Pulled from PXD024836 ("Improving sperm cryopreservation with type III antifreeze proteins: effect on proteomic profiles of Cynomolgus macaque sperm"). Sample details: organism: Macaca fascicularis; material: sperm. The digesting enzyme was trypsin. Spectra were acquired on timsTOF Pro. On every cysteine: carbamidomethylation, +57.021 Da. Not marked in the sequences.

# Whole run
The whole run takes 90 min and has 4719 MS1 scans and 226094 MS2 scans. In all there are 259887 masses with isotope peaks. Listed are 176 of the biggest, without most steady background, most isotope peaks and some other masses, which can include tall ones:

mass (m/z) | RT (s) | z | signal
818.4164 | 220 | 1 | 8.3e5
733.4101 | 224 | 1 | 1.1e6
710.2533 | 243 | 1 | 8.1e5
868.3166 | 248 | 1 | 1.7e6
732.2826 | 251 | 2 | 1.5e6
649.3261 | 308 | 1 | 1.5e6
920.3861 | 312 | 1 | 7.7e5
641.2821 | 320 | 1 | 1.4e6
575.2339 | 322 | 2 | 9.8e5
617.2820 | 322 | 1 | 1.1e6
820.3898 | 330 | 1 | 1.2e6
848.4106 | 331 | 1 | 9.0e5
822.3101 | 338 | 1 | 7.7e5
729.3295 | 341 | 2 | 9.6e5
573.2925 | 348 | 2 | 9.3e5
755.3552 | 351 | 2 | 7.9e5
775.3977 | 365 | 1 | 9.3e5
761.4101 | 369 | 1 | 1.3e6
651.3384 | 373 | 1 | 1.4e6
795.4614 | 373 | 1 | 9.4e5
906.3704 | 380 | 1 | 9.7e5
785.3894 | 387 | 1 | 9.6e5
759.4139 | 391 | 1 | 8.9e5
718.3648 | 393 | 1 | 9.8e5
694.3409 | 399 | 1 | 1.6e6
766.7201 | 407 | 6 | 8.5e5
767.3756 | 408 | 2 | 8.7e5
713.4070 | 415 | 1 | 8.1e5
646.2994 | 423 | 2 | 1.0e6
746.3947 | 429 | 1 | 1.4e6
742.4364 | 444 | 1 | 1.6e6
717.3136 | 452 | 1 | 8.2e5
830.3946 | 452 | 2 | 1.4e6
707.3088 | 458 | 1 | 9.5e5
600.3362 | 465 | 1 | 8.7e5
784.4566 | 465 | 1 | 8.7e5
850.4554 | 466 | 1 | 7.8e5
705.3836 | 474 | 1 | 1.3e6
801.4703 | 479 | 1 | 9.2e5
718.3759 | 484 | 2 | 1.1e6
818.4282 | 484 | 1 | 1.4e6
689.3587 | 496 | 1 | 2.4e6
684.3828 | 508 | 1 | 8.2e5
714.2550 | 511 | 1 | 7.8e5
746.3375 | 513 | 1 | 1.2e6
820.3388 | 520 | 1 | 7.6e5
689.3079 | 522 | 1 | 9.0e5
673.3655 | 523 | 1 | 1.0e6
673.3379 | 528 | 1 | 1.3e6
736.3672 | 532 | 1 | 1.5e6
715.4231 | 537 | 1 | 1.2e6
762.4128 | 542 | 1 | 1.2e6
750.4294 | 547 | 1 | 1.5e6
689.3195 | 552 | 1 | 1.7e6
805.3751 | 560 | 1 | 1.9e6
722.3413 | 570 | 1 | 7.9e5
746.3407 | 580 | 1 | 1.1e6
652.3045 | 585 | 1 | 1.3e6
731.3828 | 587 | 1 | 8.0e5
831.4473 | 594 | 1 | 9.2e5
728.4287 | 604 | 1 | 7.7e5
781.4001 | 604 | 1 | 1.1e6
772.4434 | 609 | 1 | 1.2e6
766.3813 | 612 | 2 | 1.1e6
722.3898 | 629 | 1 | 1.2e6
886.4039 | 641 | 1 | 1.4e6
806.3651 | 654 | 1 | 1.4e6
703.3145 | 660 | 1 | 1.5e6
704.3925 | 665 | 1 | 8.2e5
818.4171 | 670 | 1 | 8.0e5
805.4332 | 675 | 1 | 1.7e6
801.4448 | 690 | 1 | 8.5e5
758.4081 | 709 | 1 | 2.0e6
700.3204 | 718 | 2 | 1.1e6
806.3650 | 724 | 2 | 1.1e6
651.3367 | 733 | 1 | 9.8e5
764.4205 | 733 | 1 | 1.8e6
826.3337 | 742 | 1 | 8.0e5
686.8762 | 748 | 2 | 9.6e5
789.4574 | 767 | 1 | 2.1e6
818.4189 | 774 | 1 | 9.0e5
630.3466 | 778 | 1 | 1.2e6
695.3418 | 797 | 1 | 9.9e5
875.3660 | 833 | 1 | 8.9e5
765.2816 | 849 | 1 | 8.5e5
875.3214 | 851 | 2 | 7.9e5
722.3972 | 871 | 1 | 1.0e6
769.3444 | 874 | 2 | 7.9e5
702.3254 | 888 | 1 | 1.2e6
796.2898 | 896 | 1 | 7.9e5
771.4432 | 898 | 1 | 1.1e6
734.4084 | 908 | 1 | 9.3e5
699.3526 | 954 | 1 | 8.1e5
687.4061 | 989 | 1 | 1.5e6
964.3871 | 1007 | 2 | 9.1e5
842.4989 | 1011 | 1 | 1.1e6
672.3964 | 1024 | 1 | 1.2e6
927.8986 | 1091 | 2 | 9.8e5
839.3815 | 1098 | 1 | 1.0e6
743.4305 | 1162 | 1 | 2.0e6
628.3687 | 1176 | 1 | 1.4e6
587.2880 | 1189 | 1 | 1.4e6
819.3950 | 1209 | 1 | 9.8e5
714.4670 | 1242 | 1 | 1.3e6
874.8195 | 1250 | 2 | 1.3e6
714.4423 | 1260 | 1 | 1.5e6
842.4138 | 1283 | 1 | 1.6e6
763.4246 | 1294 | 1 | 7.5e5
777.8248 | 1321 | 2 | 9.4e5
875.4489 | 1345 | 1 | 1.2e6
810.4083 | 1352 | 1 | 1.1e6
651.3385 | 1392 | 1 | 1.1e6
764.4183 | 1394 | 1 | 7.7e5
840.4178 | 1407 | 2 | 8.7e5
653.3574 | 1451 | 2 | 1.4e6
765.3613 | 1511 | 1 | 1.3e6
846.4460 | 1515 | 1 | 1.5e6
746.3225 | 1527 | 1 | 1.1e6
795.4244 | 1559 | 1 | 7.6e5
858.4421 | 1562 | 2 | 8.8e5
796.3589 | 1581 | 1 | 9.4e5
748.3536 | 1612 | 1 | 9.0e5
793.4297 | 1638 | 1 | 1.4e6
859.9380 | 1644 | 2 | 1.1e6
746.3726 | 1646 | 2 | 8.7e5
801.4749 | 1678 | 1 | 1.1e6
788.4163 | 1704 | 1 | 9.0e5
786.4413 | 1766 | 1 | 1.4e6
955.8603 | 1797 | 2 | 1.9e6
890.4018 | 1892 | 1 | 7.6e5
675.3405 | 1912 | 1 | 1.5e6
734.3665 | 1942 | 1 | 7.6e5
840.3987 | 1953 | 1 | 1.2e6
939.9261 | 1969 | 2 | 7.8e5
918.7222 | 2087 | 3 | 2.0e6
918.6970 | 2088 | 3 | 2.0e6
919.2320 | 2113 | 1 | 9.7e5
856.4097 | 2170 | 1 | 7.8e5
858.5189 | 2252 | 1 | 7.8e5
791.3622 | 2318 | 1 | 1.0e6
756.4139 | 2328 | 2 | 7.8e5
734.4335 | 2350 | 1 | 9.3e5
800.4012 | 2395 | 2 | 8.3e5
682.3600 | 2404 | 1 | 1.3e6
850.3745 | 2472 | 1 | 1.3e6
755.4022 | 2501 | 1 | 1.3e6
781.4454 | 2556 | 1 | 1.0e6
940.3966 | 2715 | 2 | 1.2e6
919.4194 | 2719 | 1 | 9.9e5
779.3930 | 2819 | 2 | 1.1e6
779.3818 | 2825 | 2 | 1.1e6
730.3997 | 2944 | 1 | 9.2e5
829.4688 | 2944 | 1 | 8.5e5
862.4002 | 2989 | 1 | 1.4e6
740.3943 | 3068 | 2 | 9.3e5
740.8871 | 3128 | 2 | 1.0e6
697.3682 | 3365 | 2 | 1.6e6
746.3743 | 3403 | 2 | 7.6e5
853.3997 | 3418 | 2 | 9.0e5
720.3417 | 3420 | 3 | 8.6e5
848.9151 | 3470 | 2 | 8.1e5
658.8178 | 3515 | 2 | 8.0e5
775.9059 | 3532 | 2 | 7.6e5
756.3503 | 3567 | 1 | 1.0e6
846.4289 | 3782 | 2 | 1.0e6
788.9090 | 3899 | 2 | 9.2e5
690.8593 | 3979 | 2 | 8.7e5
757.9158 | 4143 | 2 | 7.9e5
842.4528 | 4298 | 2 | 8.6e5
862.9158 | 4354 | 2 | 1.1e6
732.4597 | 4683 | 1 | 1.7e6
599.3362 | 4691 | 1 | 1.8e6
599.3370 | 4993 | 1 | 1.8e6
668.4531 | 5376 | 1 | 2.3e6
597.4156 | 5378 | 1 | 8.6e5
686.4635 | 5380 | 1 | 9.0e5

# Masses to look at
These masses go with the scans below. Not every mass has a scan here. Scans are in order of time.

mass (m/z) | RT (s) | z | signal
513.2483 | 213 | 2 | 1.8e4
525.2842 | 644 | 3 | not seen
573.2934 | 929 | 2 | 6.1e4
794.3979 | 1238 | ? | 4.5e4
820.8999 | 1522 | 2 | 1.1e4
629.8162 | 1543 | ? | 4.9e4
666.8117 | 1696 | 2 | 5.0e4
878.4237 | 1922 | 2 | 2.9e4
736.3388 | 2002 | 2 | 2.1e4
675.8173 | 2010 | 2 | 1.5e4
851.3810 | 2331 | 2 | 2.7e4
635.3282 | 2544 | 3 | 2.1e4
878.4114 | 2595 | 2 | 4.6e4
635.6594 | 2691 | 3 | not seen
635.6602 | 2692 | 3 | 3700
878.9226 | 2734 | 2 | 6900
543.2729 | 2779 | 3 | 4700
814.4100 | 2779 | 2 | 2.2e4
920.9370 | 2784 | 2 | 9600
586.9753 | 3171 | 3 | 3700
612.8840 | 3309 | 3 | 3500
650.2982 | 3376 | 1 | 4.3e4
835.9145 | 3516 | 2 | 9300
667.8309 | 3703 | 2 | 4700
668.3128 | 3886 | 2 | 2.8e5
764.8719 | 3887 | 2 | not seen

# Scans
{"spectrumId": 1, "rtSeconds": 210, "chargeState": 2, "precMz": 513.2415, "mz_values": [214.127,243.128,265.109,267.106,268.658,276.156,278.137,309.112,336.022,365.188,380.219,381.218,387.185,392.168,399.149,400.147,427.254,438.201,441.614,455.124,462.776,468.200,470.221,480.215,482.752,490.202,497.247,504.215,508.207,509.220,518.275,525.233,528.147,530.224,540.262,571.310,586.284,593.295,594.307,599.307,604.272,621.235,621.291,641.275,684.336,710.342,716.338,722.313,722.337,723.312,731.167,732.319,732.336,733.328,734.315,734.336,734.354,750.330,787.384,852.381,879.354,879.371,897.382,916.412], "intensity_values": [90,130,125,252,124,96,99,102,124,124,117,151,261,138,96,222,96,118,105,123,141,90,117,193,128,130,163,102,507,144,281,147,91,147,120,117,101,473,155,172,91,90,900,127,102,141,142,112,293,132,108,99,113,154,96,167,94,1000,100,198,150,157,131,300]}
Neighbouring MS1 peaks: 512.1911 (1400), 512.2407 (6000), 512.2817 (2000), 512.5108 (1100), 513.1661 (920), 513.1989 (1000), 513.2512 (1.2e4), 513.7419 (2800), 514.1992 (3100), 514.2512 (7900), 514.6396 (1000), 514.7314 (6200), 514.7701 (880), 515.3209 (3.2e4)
Peptide: HTAS[Dehydrated]EIEEK
Certainty: low
Alternative assignments: HTASE[Dehydrated]IEEK [very low]; HT[Dehydrated]ASEIEEK [very low]
Same sequence; the site is what is uncertain.
Ion assignments (best match): b7 at 750.330, b6 at 621.291, b5 at 508.207, a6 at 593.295, a7 at 722.337, y4 at 518.275, y3-H2O at 387.185, a5 at 480.215, b8 at 879.371, y6 at 716.338, b5-H2O at 490.202, y7 at 787.384, b7-H2O at 732.319, y2 at 276.156

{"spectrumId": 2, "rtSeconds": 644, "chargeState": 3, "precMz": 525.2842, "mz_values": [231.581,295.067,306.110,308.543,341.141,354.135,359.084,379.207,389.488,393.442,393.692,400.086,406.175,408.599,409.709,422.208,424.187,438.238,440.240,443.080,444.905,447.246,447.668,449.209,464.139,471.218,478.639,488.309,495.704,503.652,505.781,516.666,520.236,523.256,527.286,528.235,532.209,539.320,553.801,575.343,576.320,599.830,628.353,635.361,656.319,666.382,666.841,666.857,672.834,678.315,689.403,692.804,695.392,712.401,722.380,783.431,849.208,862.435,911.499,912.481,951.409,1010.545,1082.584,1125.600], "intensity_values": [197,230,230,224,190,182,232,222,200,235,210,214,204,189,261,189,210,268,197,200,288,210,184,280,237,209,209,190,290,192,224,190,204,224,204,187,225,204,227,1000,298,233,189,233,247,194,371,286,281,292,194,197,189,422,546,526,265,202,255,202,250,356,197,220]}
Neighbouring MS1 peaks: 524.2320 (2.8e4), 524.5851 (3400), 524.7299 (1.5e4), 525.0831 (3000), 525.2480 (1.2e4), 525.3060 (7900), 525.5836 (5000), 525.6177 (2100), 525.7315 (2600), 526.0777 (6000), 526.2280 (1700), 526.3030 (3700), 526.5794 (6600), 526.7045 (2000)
Peptide: IQHANVQAHSSLIR
Certainty: very high
Ion assignments: y5 at 575.343, y13-NH3++ at 722.380, y7 at 783.431, y6 at 712.401, y9 at 1010.545, y12+++ at 444.905, y12++ at 666.857, y8 at 911.499, y10-H2O++ at 553.801, y9++ at 505.781, b3 at 379.207, internal-QAHS at 424.187, y8-H2O++ at 447.246, b8 at 862.435, y4 at 488.309, internal-HANV at 422.208, y6-NH3 at 695.392

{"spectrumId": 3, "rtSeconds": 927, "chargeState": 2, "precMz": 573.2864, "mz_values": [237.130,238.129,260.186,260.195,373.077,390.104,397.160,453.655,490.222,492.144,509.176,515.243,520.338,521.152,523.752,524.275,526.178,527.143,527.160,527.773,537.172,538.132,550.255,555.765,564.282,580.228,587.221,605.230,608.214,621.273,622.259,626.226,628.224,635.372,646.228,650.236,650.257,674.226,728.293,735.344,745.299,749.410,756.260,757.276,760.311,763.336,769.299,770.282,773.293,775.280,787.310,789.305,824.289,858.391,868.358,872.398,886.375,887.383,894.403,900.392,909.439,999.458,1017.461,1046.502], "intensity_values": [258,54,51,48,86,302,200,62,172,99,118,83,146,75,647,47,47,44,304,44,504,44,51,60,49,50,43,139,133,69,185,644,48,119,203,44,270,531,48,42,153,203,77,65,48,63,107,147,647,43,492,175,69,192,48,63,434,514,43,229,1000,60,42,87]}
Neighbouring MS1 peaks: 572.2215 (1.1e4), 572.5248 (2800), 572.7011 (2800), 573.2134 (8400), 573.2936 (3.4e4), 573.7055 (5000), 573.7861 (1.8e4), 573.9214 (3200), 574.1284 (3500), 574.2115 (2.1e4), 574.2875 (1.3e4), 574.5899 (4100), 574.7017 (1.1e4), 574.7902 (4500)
Peptide: VHCNDFLIK
Certainty: very high
Ion assignments: y7 at 909.439, y8++ at 523.752, b6 at 773.293, b5 at 626.226, internal-CNDF at 537.172, b7 at 886.375, internal-HCND at 527.160, internal-CND at 390.104, b2 at 237.130, y6 at 749.410, b3 at 397.160, internal-NDFL at 490.222, a6 at 745.299, y4 at 520.338, b5-H2O at 608.214, y5 at 635.372, y8 at 1046.502, y8-NH3++ at 515.243, b8 at 999.458, p-H2O++ at 564.282, b7-H2O at 868.358, y2 at 260.195

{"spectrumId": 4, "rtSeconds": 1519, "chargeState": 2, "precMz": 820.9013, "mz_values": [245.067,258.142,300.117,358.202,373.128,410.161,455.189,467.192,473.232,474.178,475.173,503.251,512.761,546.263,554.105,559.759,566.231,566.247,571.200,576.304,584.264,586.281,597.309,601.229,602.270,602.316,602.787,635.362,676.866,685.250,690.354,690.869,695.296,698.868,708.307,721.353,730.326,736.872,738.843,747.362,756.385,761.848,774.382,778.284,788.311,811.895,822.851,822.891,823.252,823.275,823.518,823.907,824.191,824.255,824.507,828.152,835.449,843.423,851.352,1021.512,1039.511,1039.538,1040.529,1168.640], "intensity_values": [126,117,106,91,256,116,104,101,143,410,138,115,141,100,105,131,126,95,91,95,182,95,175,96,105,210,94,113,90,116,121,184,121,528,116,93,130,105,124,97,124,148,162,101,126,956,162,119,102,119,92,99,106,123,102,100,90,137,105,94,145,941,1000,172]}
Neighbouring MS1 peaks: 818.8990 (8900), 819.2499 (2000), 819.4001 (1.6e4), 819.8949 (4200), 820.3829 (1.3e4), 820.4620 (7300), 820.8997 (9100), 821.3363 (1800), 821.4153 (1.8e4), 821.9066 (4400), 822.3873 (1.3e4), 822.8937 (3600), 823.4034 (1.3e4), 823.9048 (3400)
Peptide: EDQTKPVLEYYQK
Certainty: very high
Ion assignments: b9 at 1040.529, p-H2O++ at 811.895, y8 at 1039.538, y11++ at 698.868, b4 at 474.178, b3 at 373.128, internal-PVLEY at 602.316, b5-H2O at 584.264, internal-DQTK at 473.232, y6 at 843.423, y5 at 730.326, b12-H2O++ at 738.843, y12++ at 756.385, y11-NH3++ at 690.354, y2-NH3 at 258.142, b5 at 602.270, internal-YYQ at 455.189, y8-H2O at 1021.512, internal-QTK at 358.202

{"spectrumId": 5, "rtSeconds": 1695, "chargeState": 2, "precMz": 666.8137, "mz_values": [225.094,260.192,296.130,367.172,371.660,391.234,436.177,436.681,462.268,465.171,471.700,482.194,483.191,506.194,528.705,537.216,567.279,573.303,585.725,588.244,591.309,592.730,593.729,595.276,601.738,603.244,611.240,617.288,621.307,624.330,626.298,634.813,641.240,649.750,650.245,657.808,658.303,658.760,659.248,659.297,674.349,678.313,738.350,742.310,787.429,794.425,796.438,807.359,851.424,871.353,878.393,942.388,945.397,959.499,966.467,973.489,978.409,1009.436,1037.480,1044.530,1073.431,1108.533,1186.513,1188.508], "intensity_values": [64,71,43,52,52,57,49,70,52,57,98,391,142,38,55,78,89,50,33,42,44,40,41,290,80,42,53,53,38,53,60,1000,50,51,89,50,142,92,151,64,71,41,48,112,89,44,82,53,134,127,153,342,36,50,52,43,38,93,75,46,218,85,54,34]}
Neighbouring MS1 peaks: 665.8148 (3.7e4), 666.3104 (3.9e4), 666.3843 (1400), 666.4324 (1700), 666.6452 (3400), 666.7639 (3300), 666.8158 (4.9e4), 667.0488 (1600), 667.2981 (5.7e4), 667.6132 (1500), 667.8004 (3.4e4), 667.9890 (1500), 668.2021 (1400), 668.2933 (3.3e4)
Peptide: unidentified

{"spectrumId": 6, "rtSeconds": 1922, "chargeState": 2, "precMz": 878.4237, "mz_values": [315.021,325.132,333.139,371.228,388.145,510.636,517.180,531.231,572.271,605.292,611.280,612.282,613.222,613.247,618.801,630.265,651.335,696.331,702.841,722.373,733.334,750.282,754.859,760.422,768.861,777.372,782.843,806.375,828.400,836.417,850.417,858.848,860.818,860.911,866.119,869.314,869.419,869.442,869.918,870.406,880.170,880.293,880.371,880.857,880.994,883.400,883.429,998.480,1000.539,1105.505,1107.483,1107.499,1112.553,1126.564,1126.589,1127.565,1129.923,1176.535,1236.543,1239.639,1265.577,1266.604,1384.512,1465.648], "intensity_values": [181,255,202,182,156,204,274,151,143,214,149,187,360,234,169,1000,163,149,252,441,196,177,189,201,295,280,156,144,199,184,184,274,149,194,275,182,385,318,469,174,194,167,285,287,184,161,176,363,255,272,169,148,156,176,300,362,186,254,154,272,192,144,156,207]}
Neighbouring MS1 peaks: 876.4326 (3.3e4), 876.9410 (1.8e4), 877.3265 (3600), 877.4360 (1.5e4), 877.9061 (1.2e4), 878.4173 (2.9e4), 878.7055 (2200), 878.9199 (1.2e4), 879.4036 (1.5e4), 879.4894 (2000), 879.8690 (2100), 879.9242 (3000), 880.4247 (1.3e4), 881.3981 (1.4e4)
Peptide: GSNEEIKEFAAGYNVK
Certainty: very high
Ion assignments: b6 at 630.265, p-NH3++ at 869.918, y7 at 722.373, p-H2O++ at 869.419, y9 at 998.480, y8 at 869.442, y10 at 1126.589, b5 at 517.180, b10 at 1105.505, y11 at 1239.639, b11 at 1176.535, b6-NH3 at 613.247, y6 at 651.335, b4 at 388.145

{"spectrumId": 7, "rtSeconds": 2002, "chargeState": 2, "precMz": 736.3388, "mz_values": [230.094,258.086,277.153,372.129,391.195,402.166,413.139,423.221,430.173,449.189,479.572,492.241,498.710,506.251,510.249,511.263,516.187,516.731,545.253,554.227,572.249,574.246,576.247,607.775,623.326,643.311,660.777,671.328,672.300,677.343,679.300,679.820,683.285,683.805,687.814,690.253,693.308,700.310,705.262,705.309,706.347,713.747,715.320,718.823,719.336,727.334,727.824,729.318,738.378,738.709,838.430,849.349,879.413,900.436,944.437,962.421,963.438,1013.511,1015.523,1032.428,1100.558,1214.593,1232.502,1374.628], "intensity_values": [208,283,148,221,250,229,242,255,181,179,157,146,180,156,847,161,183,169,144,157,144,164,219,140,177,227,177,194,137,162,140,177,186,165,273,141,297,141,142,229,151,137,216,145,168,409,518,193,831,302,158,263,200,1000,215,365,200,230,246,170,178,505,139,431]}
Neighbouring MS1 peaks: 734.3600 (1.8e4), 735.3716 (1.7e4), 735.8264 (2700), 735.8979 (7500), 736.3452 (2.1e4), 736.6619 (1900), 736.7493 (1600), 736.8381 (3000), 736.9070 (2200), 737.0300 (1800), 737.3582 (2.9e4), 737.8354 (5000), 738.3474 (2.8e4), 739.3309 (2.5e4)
Peptide: PCNSIYNISFEK
Certainty: very high
Ion assignments: y7 at 900.436, y4 at 510.249, p-NH3++ at 727.824, y10 at 1214.593, y11 at 1374.628, p-H2O++ at 727.334, b8 at 962.421, b2 at 258.086, y11++ at 687.814, b7 at 849.349, y3 at 423.221, internal-IYN at 391.195, y8 at 1013.511, b3 at 372.129, b8-H2O at 944.437, a2 at 230.094, y9 at 1100.558, y5 at 623.326, b9-NH3 at 1032.428, b5-H2O at 554.227, internal-IY at 277.153, y4-H2O at 492.241, b5 at 572.249, y11-NH3++ at 679.300

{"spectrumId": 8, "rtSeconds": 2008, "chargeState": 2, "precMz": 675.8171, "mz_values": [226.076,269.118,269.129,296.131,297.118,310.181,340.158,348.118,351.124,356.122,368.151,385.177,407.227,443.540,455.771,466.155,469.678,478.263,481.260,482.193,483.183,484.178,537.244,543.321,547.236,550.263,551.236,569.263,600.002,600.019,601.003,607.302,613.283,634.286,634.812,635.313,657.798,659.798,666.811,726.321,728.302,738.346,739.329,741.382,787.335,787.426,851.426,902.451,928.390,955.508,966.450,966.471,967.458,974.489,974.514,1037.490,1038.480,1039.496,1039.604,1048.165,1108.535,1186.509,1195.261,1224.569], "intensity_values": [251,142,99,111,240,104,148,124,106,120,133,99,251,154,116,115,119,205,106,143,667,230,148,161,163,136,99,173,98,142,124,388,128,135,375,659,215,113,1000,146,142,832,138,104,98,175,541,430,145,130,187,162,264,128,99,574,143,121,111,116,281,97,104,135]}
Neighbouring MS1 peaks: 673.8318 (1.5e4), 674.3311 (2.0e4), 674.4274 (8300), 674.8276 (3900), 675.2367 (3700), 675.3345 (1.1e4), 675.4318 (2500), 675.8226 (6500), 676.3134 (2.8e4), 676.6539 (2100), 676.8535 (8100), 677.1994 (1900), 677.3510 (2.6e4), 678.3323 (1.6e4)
Peptide: QNAADIMEAM[Oxidation]LK
Certainty: very high
Ion assignments: p-H2O++ at 666.811, y6 at 738.346, b5-NH3 at 483.183, y9 at 1037.490, y7 at 851.426, y8-CH4SO at 902.451, y5 at 607.302, y10 at 1108.535, b2-NH3 at 226.076, y3 at 407.227, b3-NH3 at 297.118, y4 at 478.263, y8 at 966.450, y7-CH4SO at 787.426, b7-H2O at 726.321, b5-H2O at 482.193, b4-NH3 at 368.151, b6 at 613.283, internal-EAM[Oxidation] at 348.118, b3-H2O at 296.131, b4 at 385.177, b11-H2O at 1186.509

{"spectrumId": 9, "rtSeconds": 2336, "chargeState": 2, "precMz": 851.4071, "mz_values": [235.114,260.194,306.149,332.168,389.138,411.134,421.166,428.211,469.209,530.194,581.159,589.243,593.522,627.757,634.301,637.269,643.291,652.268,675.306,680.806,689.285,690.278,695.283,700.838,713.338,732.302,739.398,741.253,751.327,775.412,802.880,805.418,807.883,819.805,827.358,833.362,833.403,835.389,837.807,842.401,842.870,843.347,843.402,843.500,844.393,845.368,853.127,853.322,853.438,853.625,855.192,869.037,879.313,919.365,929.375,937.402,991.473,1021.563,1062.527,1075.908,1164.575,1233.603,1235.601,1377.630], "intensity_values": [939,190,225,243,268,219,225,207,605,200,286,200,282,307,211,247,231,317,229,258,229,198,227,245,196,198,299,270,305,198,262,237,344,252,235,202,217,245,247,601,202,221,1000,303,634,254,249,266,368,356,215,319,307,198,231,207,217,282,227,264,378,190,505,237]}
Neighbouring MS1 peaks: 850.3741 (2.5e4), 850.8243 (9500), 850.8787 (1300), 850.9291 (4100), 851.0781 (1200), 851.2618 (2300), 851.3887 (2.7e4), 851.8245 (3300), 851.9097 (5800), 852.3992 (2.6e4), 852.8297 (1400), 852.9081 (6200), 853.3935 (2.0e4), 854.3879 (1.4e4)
Peptide: PHAYATADCDLGAVLK
Certainty: very low
Ion assignments: p-H2O++ at 842.401, b12-H2O++ at 627.757, y15++ at 802.880, b8 at 827.358, y2 at 260.194, y12 at 1233.603

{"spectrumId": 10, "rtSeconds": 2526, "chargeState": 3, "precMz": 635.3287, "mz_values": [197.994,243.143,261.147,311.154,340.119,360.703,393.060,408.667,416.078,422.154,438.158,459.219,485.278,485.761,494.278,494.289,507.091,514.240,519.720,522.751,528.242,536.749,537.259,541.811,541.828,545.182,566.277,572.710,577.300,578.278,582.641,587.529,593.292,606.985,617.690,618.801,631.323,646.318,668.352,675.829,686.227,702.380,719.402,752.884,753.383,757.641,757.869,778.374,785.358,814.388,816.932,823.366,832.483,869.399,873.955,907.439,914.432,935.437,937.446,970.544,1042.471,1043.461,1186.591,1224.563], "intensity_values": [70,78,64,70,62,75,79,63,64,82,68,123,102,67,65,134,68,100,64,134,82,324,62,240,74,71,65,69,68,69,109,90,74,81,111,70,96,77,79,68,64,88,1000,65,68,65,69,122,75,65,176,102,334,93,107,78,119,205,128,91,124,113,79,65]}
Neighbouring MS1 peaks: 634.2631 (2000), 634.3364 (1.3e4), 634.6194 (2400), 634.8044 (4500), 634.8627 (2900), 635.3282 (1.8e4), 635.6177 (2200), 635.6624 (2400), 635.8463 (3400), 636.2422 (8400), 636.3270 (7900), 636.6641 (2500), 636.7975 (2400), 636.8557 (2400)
Peptide: SANKYEEIHLPQFSLK
Certainty: high
Ion assignments: y6 at 719.402, y7 at 832.483, b9++ at 536.749, y9++ at 541.811, b8 at 935.437, y4 at 494.289, b8-H2O++ at 459.219, y14+++ at 582.641, y8++ at 485.278, y6-NH3 at 702.380, internal-YEE at 422.154, b9-NH3++ at 528.242, a8 at 907.439, b10++ at 593.292, b14-NH3++ at 814.388

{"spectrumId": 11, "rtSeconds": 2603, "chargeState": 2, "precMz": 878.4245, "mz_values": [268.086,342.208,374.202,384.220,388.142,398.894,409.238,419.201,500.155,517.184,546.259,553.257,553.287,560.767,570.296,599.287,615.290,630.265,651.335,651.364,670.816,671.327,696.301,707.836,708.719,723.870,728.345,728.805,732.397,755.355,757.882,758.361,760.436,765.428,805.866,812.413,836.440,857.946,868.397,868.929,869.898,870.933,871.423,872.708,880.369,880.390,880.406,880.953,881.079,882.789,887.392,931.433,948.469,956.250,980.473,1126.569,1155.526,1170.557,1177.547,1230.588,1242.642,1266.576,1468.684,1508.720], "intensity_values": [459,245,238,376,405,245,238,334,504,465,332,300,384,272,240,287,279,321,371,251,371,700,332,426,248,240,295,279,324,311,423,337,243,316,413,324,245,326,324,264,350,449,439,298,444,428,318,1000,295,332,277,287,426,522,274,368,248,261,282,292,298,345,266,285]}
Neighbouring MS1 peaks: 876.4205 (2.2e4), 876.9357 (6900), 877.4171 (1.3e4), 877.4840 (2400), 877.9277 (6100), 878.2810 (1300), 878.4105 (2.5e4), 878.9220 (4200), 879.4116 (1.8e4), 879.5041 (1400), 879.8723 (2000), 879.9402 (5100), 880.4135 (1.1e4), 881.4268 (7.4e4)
The same precursor as scan 6, but 11 min later. The peaks in common include that scan's b4, b5, b6, y6 and y10.
Peptide: GSNEEIKEFAAGYNVK
Certainty: moderate
Ion assignments: b5-NH3 at 500.155, b5 at 517.184, b4 at 388.142, y6 at 651.335, y10 at 1126.569, p-NH3++ at 869.898, b7 at 758.361, b6 at 630.265, b10++ at 553.257, b8 at 887.392, y9-H2O at 980.473, y3-H2O at 342.208

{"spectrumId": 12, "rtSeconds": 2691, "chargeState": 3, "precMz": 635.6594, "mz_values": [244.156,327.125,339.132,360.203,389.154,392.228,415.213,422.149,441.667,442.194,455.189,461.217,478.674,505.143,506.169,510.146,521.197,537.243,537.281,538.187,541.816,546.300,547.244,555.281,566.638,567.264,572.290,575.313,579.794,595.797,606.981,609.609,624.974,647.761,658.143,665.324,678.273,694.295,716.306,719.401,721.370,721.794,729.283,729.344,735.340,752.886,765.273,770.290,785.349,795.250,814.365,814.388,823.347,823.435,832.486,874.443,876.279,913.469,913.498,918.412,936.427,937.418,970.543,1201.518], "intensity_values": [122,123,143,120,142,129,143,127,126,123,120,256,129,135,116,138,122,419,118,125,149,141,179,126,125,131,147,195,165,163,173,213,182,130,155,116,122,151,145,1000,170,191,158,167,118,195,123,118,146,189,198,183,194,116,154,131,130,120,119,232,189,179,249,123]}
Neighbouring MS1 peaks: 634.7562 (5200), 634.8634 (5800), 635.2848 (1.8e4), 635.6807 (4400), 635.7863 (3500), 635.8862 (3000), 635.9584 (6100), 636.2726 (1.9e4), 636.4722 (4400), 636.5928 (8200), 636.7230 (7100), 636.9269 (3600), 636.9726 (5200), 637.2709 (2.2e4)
Relative to scan 10, this peptide measures about 0.99 Da heavier. The peaks in common include scan 10's y6, y7 and y9++. Moved by the same mass, divided by the ion's charge: scan 10's b8 to 936.427, b9++ to 537.243.
Peptide: SAN[Deamidated]KYEEIHLPQFSLK
Certainty: low
Ion assignments: y6 at 719.401, b9++ at 537.243, b8-H2O at 918.412, b7 at 823.347, b8 at 936.427, b14-H2O++ at 814.388, b5-H2O at 547.244, y7 at 832.486, b6 at 694.295, y9++ at 541.816, internal-YEE at 422.149, y6++ at 360.203

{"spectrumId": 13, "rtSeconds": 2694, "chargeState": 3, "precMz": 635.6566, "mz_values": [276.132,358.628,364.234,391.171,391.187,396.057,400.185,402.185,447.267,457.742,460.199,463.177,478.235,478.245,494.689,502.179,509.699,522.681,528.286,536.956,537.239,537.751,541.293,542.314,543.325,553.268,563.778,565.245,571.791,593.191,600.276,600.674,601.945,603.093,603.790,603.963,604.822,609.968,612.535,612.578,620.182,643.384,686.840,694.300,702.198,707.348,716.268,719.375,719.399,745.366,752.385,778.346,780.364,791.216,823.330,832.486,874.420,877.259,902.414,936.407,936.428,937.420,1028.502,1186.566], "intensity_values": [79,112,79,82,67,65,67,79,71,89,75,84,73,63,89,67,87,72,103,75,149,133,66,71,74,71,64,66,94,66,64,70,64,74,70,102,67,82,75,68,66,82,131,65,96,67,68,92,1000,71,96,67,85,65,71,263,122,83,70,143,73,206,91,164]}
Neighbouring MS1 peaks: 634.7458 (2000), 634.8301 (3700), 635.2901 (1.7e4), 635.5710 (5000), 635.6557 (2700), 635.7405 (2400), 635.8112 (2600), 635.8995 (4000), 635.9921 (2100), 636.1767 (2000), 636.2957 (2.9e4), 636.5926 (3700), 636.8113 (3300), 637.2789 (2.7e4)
Compared with scan 10, this peptide measures about 0.98 Da heavier. The peaks in common include that scan's y6 and y7. Moved by the same mass, divided by the ion's charge: scan 10's b8 to 936.428, b9++ to 537.239.
Peptide: SAN[Deamidated]KYEEIHLPQFSLK
Certainty: moderate
Ion assignments: y6 at 719.399, y7 at 832.486, b10 at 1186.566, b9++ at 537.239, y12++ at 752.385, internal-IHL at 364.234, b8-NH3++ at 460.199, b8 at 936.428, b7 at 823.330, b6 at 694.300

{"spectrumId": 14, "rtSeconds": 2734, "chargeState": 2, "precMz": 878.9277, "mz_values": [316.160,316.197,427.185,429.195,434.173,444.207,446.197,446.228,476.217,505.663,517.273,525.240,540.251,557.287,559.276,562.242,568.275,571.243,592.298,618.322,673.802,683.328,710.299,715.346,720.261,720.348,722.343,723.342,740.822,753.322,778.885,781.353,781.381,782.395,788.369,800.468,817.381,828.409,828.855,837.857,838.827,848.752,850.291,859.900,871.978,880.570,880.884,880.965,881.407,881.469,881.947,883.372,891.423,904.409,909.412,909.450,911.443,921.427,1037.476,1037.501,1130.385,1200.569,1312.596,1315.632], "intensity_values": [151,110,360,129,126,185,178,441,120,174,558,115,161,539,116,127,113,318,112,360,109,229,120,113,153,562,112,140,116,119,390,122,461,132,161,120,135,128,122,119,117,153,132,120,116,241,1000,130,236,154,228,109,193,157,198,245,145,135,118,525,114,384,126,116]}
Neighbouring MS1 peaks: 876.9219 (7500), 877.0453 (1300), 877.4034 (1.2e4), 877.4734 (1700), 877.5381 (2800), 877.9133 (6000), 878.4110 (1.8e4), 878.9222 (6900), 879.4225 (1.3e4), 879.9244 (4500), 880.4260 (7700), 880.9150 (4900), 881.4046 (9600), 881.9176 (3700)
Peptide: SNLELYQQYTAMAPK
Certainty: very high
Ion assignments: b6 at 720.348, y5 at 517.273, b5 at 557.287, y9 at 1037.501, y7 at 781.381, y8-H2O++ at 446.228, y10 at 1200.569, b4-NH3 at 427.185, y6 at 618.322, y8 at 909.450, y8-H2O at 891.423, b4 at 444.207

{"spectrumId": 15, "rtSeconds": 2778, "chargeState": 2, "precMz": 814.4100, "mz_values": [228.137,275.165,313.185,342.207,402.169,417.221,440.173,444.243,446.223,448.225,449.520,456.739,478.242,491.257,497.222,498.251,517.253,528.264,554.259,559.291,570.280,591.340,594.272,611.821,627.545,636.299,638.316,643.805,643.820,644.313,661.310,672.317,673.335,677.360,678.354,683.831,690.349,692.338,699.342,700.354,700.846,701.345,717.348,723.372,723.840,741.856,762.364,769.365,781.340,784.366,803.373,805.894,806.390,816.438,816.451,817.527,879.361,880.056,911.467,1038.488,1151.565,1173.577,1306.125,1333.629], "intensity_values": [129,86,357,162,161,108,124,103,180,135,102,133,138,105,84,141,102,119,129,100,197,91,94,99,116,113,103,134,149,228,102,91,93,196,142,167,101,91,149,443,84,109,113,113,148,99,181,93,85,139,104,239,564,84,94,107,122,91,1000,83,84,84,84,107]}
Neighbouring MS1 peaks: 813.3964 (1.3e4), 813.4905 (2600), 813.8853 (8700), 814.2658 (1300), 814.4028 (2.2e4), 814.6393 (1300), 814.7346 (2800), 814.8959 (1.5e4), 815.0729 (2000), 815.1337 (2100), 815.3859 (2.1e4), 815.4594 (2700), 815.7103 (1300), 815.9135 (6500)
Peptide: DILNNFPHSIAMQK
Certainty: very high
Ion assignments: y8 at 911.467, y12++ at 700.354, p-NH3++ at 805.894, b5 at 570.280, y6 at 677.360, b3 at 342.207, y11++ at 643.820, b6-H2O at 699.342, b6 at 717.348, b11++ at 611.821, y2 at 275.165, b10 at 1151.565, b9 at 1038.488

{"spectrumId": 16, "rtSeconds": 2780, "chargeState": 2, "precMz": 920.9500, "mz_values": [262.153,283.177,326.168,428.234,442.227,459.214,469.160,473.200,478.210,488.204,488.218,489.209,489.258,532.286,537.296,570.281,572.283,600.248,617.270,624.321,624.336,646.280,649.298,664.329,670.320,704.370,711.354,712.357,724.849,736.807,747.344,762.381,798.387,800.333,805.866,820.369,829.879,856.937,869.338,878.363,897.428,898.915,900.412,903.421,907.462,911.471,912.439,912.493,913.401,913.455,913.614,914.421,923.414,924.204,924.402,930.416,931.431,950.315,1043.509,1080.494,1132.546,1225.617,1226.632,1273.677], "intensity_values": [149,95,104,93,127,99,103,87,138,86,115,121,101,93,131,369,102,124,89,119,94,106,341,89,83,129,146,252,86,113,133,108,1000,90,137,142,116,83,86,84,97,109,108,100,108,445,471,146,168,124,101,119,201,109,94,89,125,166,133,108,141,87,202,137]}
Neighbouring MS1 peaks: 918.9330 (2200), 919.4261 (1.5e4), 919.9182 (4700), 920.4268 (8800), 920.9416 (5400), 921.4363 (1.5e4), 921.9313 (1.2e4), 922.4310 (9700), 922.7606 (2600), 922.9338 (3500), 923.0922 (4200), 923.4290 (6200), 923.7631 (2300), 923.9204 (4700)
Peptide: MLENQNSLLSSSSGVFK
Certainty: high
Ion assignments: y8 at 798.387, p-NH3++ at 912.439, y9 at 911.471, b8-NH3 at 913.401, y7 at 711.354, b9 at 1043.509, y5 at 537.296, b4 at 488.218, y6 at 624.336, b7-NH3 at 800.333, b8 at 930.416, y12 at 1225.617

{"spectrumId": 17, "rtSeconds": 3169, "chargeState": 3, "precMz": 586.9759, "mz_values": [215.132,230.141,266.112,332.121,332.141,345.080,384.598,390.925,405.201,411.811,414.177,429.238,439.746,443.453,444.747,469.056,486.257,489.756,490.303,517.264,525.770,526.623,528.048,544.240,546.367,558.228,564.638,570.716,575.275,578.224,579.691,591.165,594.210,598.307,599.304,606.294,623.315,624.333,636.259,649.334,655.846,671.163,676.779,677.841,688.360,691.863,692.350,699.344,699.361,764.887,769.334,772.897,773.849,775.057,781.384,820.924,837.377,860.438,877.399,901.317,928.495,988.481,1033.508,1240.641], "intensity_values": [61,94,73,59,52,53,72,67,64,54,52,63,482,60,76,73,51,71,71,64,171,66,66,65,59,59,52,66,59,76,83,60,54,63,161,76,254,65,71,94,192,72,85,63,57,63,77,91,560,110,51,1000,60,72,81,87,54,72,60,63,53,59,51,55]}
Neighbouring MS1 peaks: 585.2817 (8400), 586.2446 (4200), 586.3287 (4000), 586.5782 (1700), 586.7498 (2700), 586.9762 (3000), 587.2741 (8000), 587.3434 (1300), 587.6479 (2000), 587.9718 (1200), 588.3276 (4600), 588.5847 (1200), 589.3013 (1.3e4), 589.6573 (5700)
Peptide: TLFSLFGDVRPDVHR
Certainty: very high
Ion assignments: y13++ at 772.897, y12++ at 699.361, y7++ at 439.746, y5 at 623.315, y11++ at 655.846, y9++ at 525.770, y10++ at 599.304, y14-NH3++ at 820.924, y5-NH3 at 606.294, y9-NH3++ at 517.264, y9-NH3 at 1033.508

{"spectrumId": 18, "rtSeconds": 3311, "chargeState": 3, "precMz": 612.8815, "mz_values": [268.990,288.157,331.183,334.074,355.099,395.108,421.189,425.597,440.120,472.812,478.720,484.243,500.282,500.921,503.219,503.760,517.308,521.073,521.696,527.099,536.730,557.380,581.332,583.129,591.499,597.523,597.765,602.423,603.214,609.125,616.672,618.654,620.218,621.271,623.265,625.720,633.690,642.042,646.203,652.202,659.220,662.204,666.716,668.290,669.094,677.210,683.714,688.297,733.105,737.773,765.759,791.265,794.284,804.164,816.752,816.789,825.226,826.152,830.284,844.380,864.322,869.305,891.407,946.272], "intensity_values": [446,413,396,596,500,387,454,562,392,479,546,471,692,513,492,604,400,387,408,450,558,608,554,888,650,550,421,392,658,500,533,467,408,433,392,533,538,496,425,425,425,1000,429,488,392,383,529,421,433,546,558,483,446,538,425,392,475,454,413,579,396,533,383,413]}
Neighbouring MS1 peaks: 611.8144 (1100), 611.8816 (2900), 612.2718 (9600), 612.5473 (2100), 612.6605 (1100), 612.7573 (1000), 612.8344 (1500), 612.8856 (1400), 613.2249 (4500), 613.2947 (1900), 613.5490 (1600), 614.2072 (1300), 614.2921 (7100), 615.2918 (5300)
Peptide: unidentified

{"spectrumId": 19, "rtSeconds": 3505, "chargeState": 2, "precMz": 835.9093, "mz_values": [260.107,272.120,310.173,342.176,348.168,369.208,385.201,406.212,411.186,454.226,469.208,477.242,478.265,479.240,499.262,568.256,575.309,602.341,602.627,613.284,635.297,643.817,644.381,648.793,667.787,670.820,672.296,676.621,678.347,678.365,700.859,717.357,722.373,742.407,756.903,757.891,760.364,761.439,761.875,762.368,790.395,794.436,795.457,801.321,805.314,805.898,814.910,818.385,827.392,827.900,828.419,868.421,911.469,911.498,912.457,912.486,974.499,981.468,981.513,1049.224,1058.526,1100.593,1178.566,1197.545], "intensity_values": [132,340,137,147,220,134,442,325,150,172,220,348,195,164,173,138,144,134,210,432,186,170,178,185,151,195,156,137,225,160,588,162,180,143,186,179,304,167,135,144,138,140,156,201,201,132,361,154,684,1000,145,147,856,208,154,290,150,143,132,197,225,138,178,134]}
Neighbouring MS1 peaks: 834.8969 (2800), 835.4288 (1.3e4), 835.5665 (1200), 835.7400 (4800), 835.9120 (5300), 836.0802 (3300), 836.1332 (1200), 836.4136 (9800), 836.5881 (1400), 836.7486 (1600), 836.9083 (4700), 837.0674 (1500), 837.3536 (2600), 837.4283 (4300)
Compared with scan 15, the neutral mass is about 43.00 Da heavier. Shared peaks include that scan's y8 and y11++. Shifted by that mass: that scan's b3 to 385.201, b5 to 613.284, b6 to 760.364.
Peptide: [Carbamyl]-DILNNFPHSIAMQK
Certainty: high
Ion assignments: p-NH3++ 13C at 827.900, y8 at 911.469, p-NH3++ at 827.392, b3 at 385.201, b5 at 613.284, y4 at 477.242, b2 at 272.120, y3 at 406.212, b6 at 760.364, y9 at 1058.526, y11-NH3++ at 635.297, y13++ at 756.903, y11++ at 643.817, internal-LNN at 342.176

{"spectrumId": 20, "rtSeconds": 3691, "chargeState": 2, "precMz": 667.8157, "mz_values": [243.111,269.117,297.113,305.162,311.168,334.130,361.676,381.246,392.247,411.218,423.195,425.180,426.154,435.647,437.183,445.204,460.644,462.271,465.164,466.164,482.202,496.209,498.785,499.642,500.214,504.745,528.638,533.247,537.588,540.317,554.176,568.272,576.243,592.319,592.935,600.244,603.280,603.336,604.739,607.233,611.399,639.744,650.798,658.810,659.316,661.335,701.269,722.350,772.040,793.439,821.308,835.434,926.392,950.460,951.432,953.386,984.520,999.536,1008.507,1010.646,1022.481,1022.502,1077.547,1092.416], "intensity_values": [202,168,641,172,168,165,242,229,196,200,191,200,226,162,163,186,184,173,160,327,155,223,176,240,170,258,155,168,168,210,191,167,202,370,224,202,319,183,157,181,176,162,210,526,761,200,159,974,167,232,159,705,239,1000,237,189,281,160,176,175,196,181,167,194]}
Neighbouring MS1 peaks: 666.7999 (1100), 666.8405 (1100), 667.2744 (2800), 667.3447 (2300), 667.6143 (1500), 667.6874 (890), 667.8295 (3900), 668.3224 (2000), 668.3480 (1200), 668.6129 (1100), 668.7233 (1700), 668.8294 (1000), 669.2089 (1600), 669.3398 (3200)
Relative to scan 8, this peptide measures about 16.00 Da lighter. Shifted by that mass: scan 8's y4 to 462.271, y6 to 722.350, y7 to 835.434, y8 to 950.460.
Peptide: QNAADIMEAMLK
Certainty: high
Ion assignments: y8 at 950.460, y6 at 722.350, p-NH3++ at 659.316, y7 at 835.434, b3-NH3 at 297.113, p-H2O++ at 658.810, y6++ at 361.676, b9-H2O at 926.392, b2 at 243.111, internal-IMEA at 445.204, y4 at 462.271, b5 at 500.214, b5-H2O at 482.202

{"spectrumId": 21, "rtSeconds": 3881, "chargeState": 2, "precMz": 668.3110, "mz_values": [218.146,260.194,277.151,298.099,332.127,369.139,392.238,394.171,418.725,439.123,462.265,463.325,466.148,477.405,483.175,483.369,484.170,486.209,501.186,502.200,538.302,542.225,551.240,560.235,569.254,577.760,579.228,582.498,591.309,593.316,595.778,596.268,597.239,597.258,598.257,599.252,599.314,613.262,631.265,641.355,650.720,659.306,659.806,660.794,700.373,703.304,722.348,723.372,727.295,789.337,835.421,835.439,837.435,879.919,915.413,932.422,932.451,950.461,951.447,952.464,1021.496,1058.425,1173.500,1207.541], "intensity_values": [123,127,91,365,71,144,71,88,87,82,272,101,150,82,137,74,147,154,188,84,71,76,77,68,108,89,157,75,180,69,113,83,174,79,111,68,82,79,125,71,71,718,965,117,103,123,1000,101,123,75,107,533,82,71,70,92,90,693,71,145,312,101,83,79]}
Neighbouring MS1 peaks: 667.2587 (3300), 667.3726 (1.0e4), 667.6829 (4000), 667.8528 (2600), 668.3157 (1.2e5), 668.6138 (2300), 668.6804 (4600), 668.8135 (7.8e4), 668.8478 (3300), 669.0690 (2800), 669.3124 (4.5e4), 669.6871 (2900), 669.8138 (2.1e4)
Compared with scan 20, the neutral mass is about 0.99 Da heavier. The peaks in common include that scan's y4, y6, y7 and y8.
Peptide: QN[Deamidated]AADIMEAMLK
Certainty: very high
Ion assignments: y6 at 722.348, p-NH3++ at 659.806, p-H2O++ at 659.306, y8 at 950.461, y7 at 835.439, b3-NH3 at 298.099, y9 at 1021.496, y4 at 462.265, b5 at 501.186, y5 at 591.309, b6-NH3 at 597.239, b5-NH3 at 484.170, b4-NH3 at 369.139, b5-H2O at 483.175, y2 at 260.194, b7-H2O at 727.295, y11-NH3++ at 595.778, b10-H2O at 1058.425, y8-H2O at 932.451, b6-H2O at 596.268, y11 at 1207.541, internal-MEA at 332.127

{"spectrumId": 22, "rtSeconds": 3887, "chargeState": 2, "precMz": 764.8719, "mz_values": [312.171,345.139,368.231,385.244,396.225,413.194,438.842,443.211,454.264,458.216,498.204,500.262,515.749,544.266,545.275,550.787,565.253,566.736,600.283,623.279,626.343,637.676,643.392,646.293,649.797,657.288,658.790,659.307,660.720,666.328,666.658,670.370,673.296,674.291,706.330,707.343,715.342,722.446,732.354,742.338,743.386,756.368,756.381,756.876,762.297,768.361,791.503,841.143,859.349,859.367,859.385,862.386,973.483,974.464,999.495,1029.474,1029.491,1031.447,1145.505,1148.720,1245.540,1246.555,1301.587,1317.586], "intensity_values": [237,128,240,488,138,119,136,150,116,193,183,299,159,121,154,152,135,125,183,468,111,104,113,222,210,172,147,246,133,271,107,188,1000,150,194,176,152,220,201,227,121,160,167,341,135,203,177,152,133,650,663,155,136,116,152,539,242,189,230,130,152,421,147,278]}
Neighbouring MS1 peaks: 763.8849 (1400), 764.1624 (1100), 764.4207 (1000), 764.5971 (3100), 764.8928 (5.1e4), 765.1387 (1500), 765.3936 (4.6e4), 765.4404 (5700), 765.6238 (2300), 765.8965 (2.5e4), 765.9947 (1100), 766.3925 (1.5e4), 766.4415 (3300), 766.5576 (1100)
Peptide: VLATDGLWETMHR
Certainty: very high
Ion assignments: y5 at 673.296, y6 at 859.385, b4 at 385.244, y10++ at 623.279, b5 at 500.262, y8 at 1029.491, y2 at 312.171, y11-H2O++ at 649.797, y12-H2O++ at 706.330, b7 at 670.370, p-NH3++ at 756.368, y12++ at 715.342, y10 at 1245.540, y3 at 443.211, y11++ at 658.790, internal-ATDG at 345.139, y4 at 544.266

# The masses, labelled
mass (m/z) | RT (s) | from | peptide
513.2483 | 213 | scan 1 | HTAS[Dehydrated]EIEEK (site uncertain)
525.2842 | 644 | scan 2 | IQHANVQAHSSLIR
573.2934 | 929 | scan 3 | VHCNDFLIK
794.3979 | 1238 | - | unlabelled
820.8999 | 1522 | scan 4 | EDQTKPVLEYYQK
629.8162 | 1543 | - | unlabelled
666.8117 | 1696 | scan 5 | unlabelled
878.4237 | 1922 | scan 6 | GSNEEIKEFAAGYNVK
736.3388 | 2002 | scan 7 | PCNSIYNISFEK
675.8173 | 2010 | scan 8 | QNAADIMEAM[Oxidation]LK
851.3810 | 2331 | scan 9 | PHAYATADCDLGAVLK (only a guess)
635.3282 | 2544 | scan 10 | SANKYEEIHLPQFSLK
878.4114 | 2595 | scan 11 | GSNEEIKEFAAGYNVK (uncertain)
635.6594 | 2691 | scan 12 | SAN[Deamidated]KYEEIHLPQFSLK (uncertain)
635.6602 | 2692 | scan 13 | SAN[Deamidated]KYEEIHLPQFSLK (uncertain)
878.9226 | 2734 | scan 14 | SNLELYQQYTAMAPK
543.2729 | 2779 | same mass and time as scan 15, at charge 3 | DILNNFPHSIAMQK
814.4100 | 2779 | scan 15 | DILNNFPHSIAMQK
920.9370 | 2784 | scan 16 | MLENQNSLLSSSSGVFK
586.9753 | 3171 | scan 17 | TLFSLFGDVRPDVHR
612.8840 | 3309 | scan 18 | unlabelled
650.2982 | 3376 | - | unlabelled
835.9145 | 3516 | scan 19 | [Carbamyl]-DILNNFPHSIAMQK
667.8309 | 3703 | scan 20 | QNAADIMEAMLK
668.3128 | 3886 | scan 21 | QN[Deamidated]AADIMEAMLK
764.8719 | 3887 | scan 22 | VLATDGLWETMHR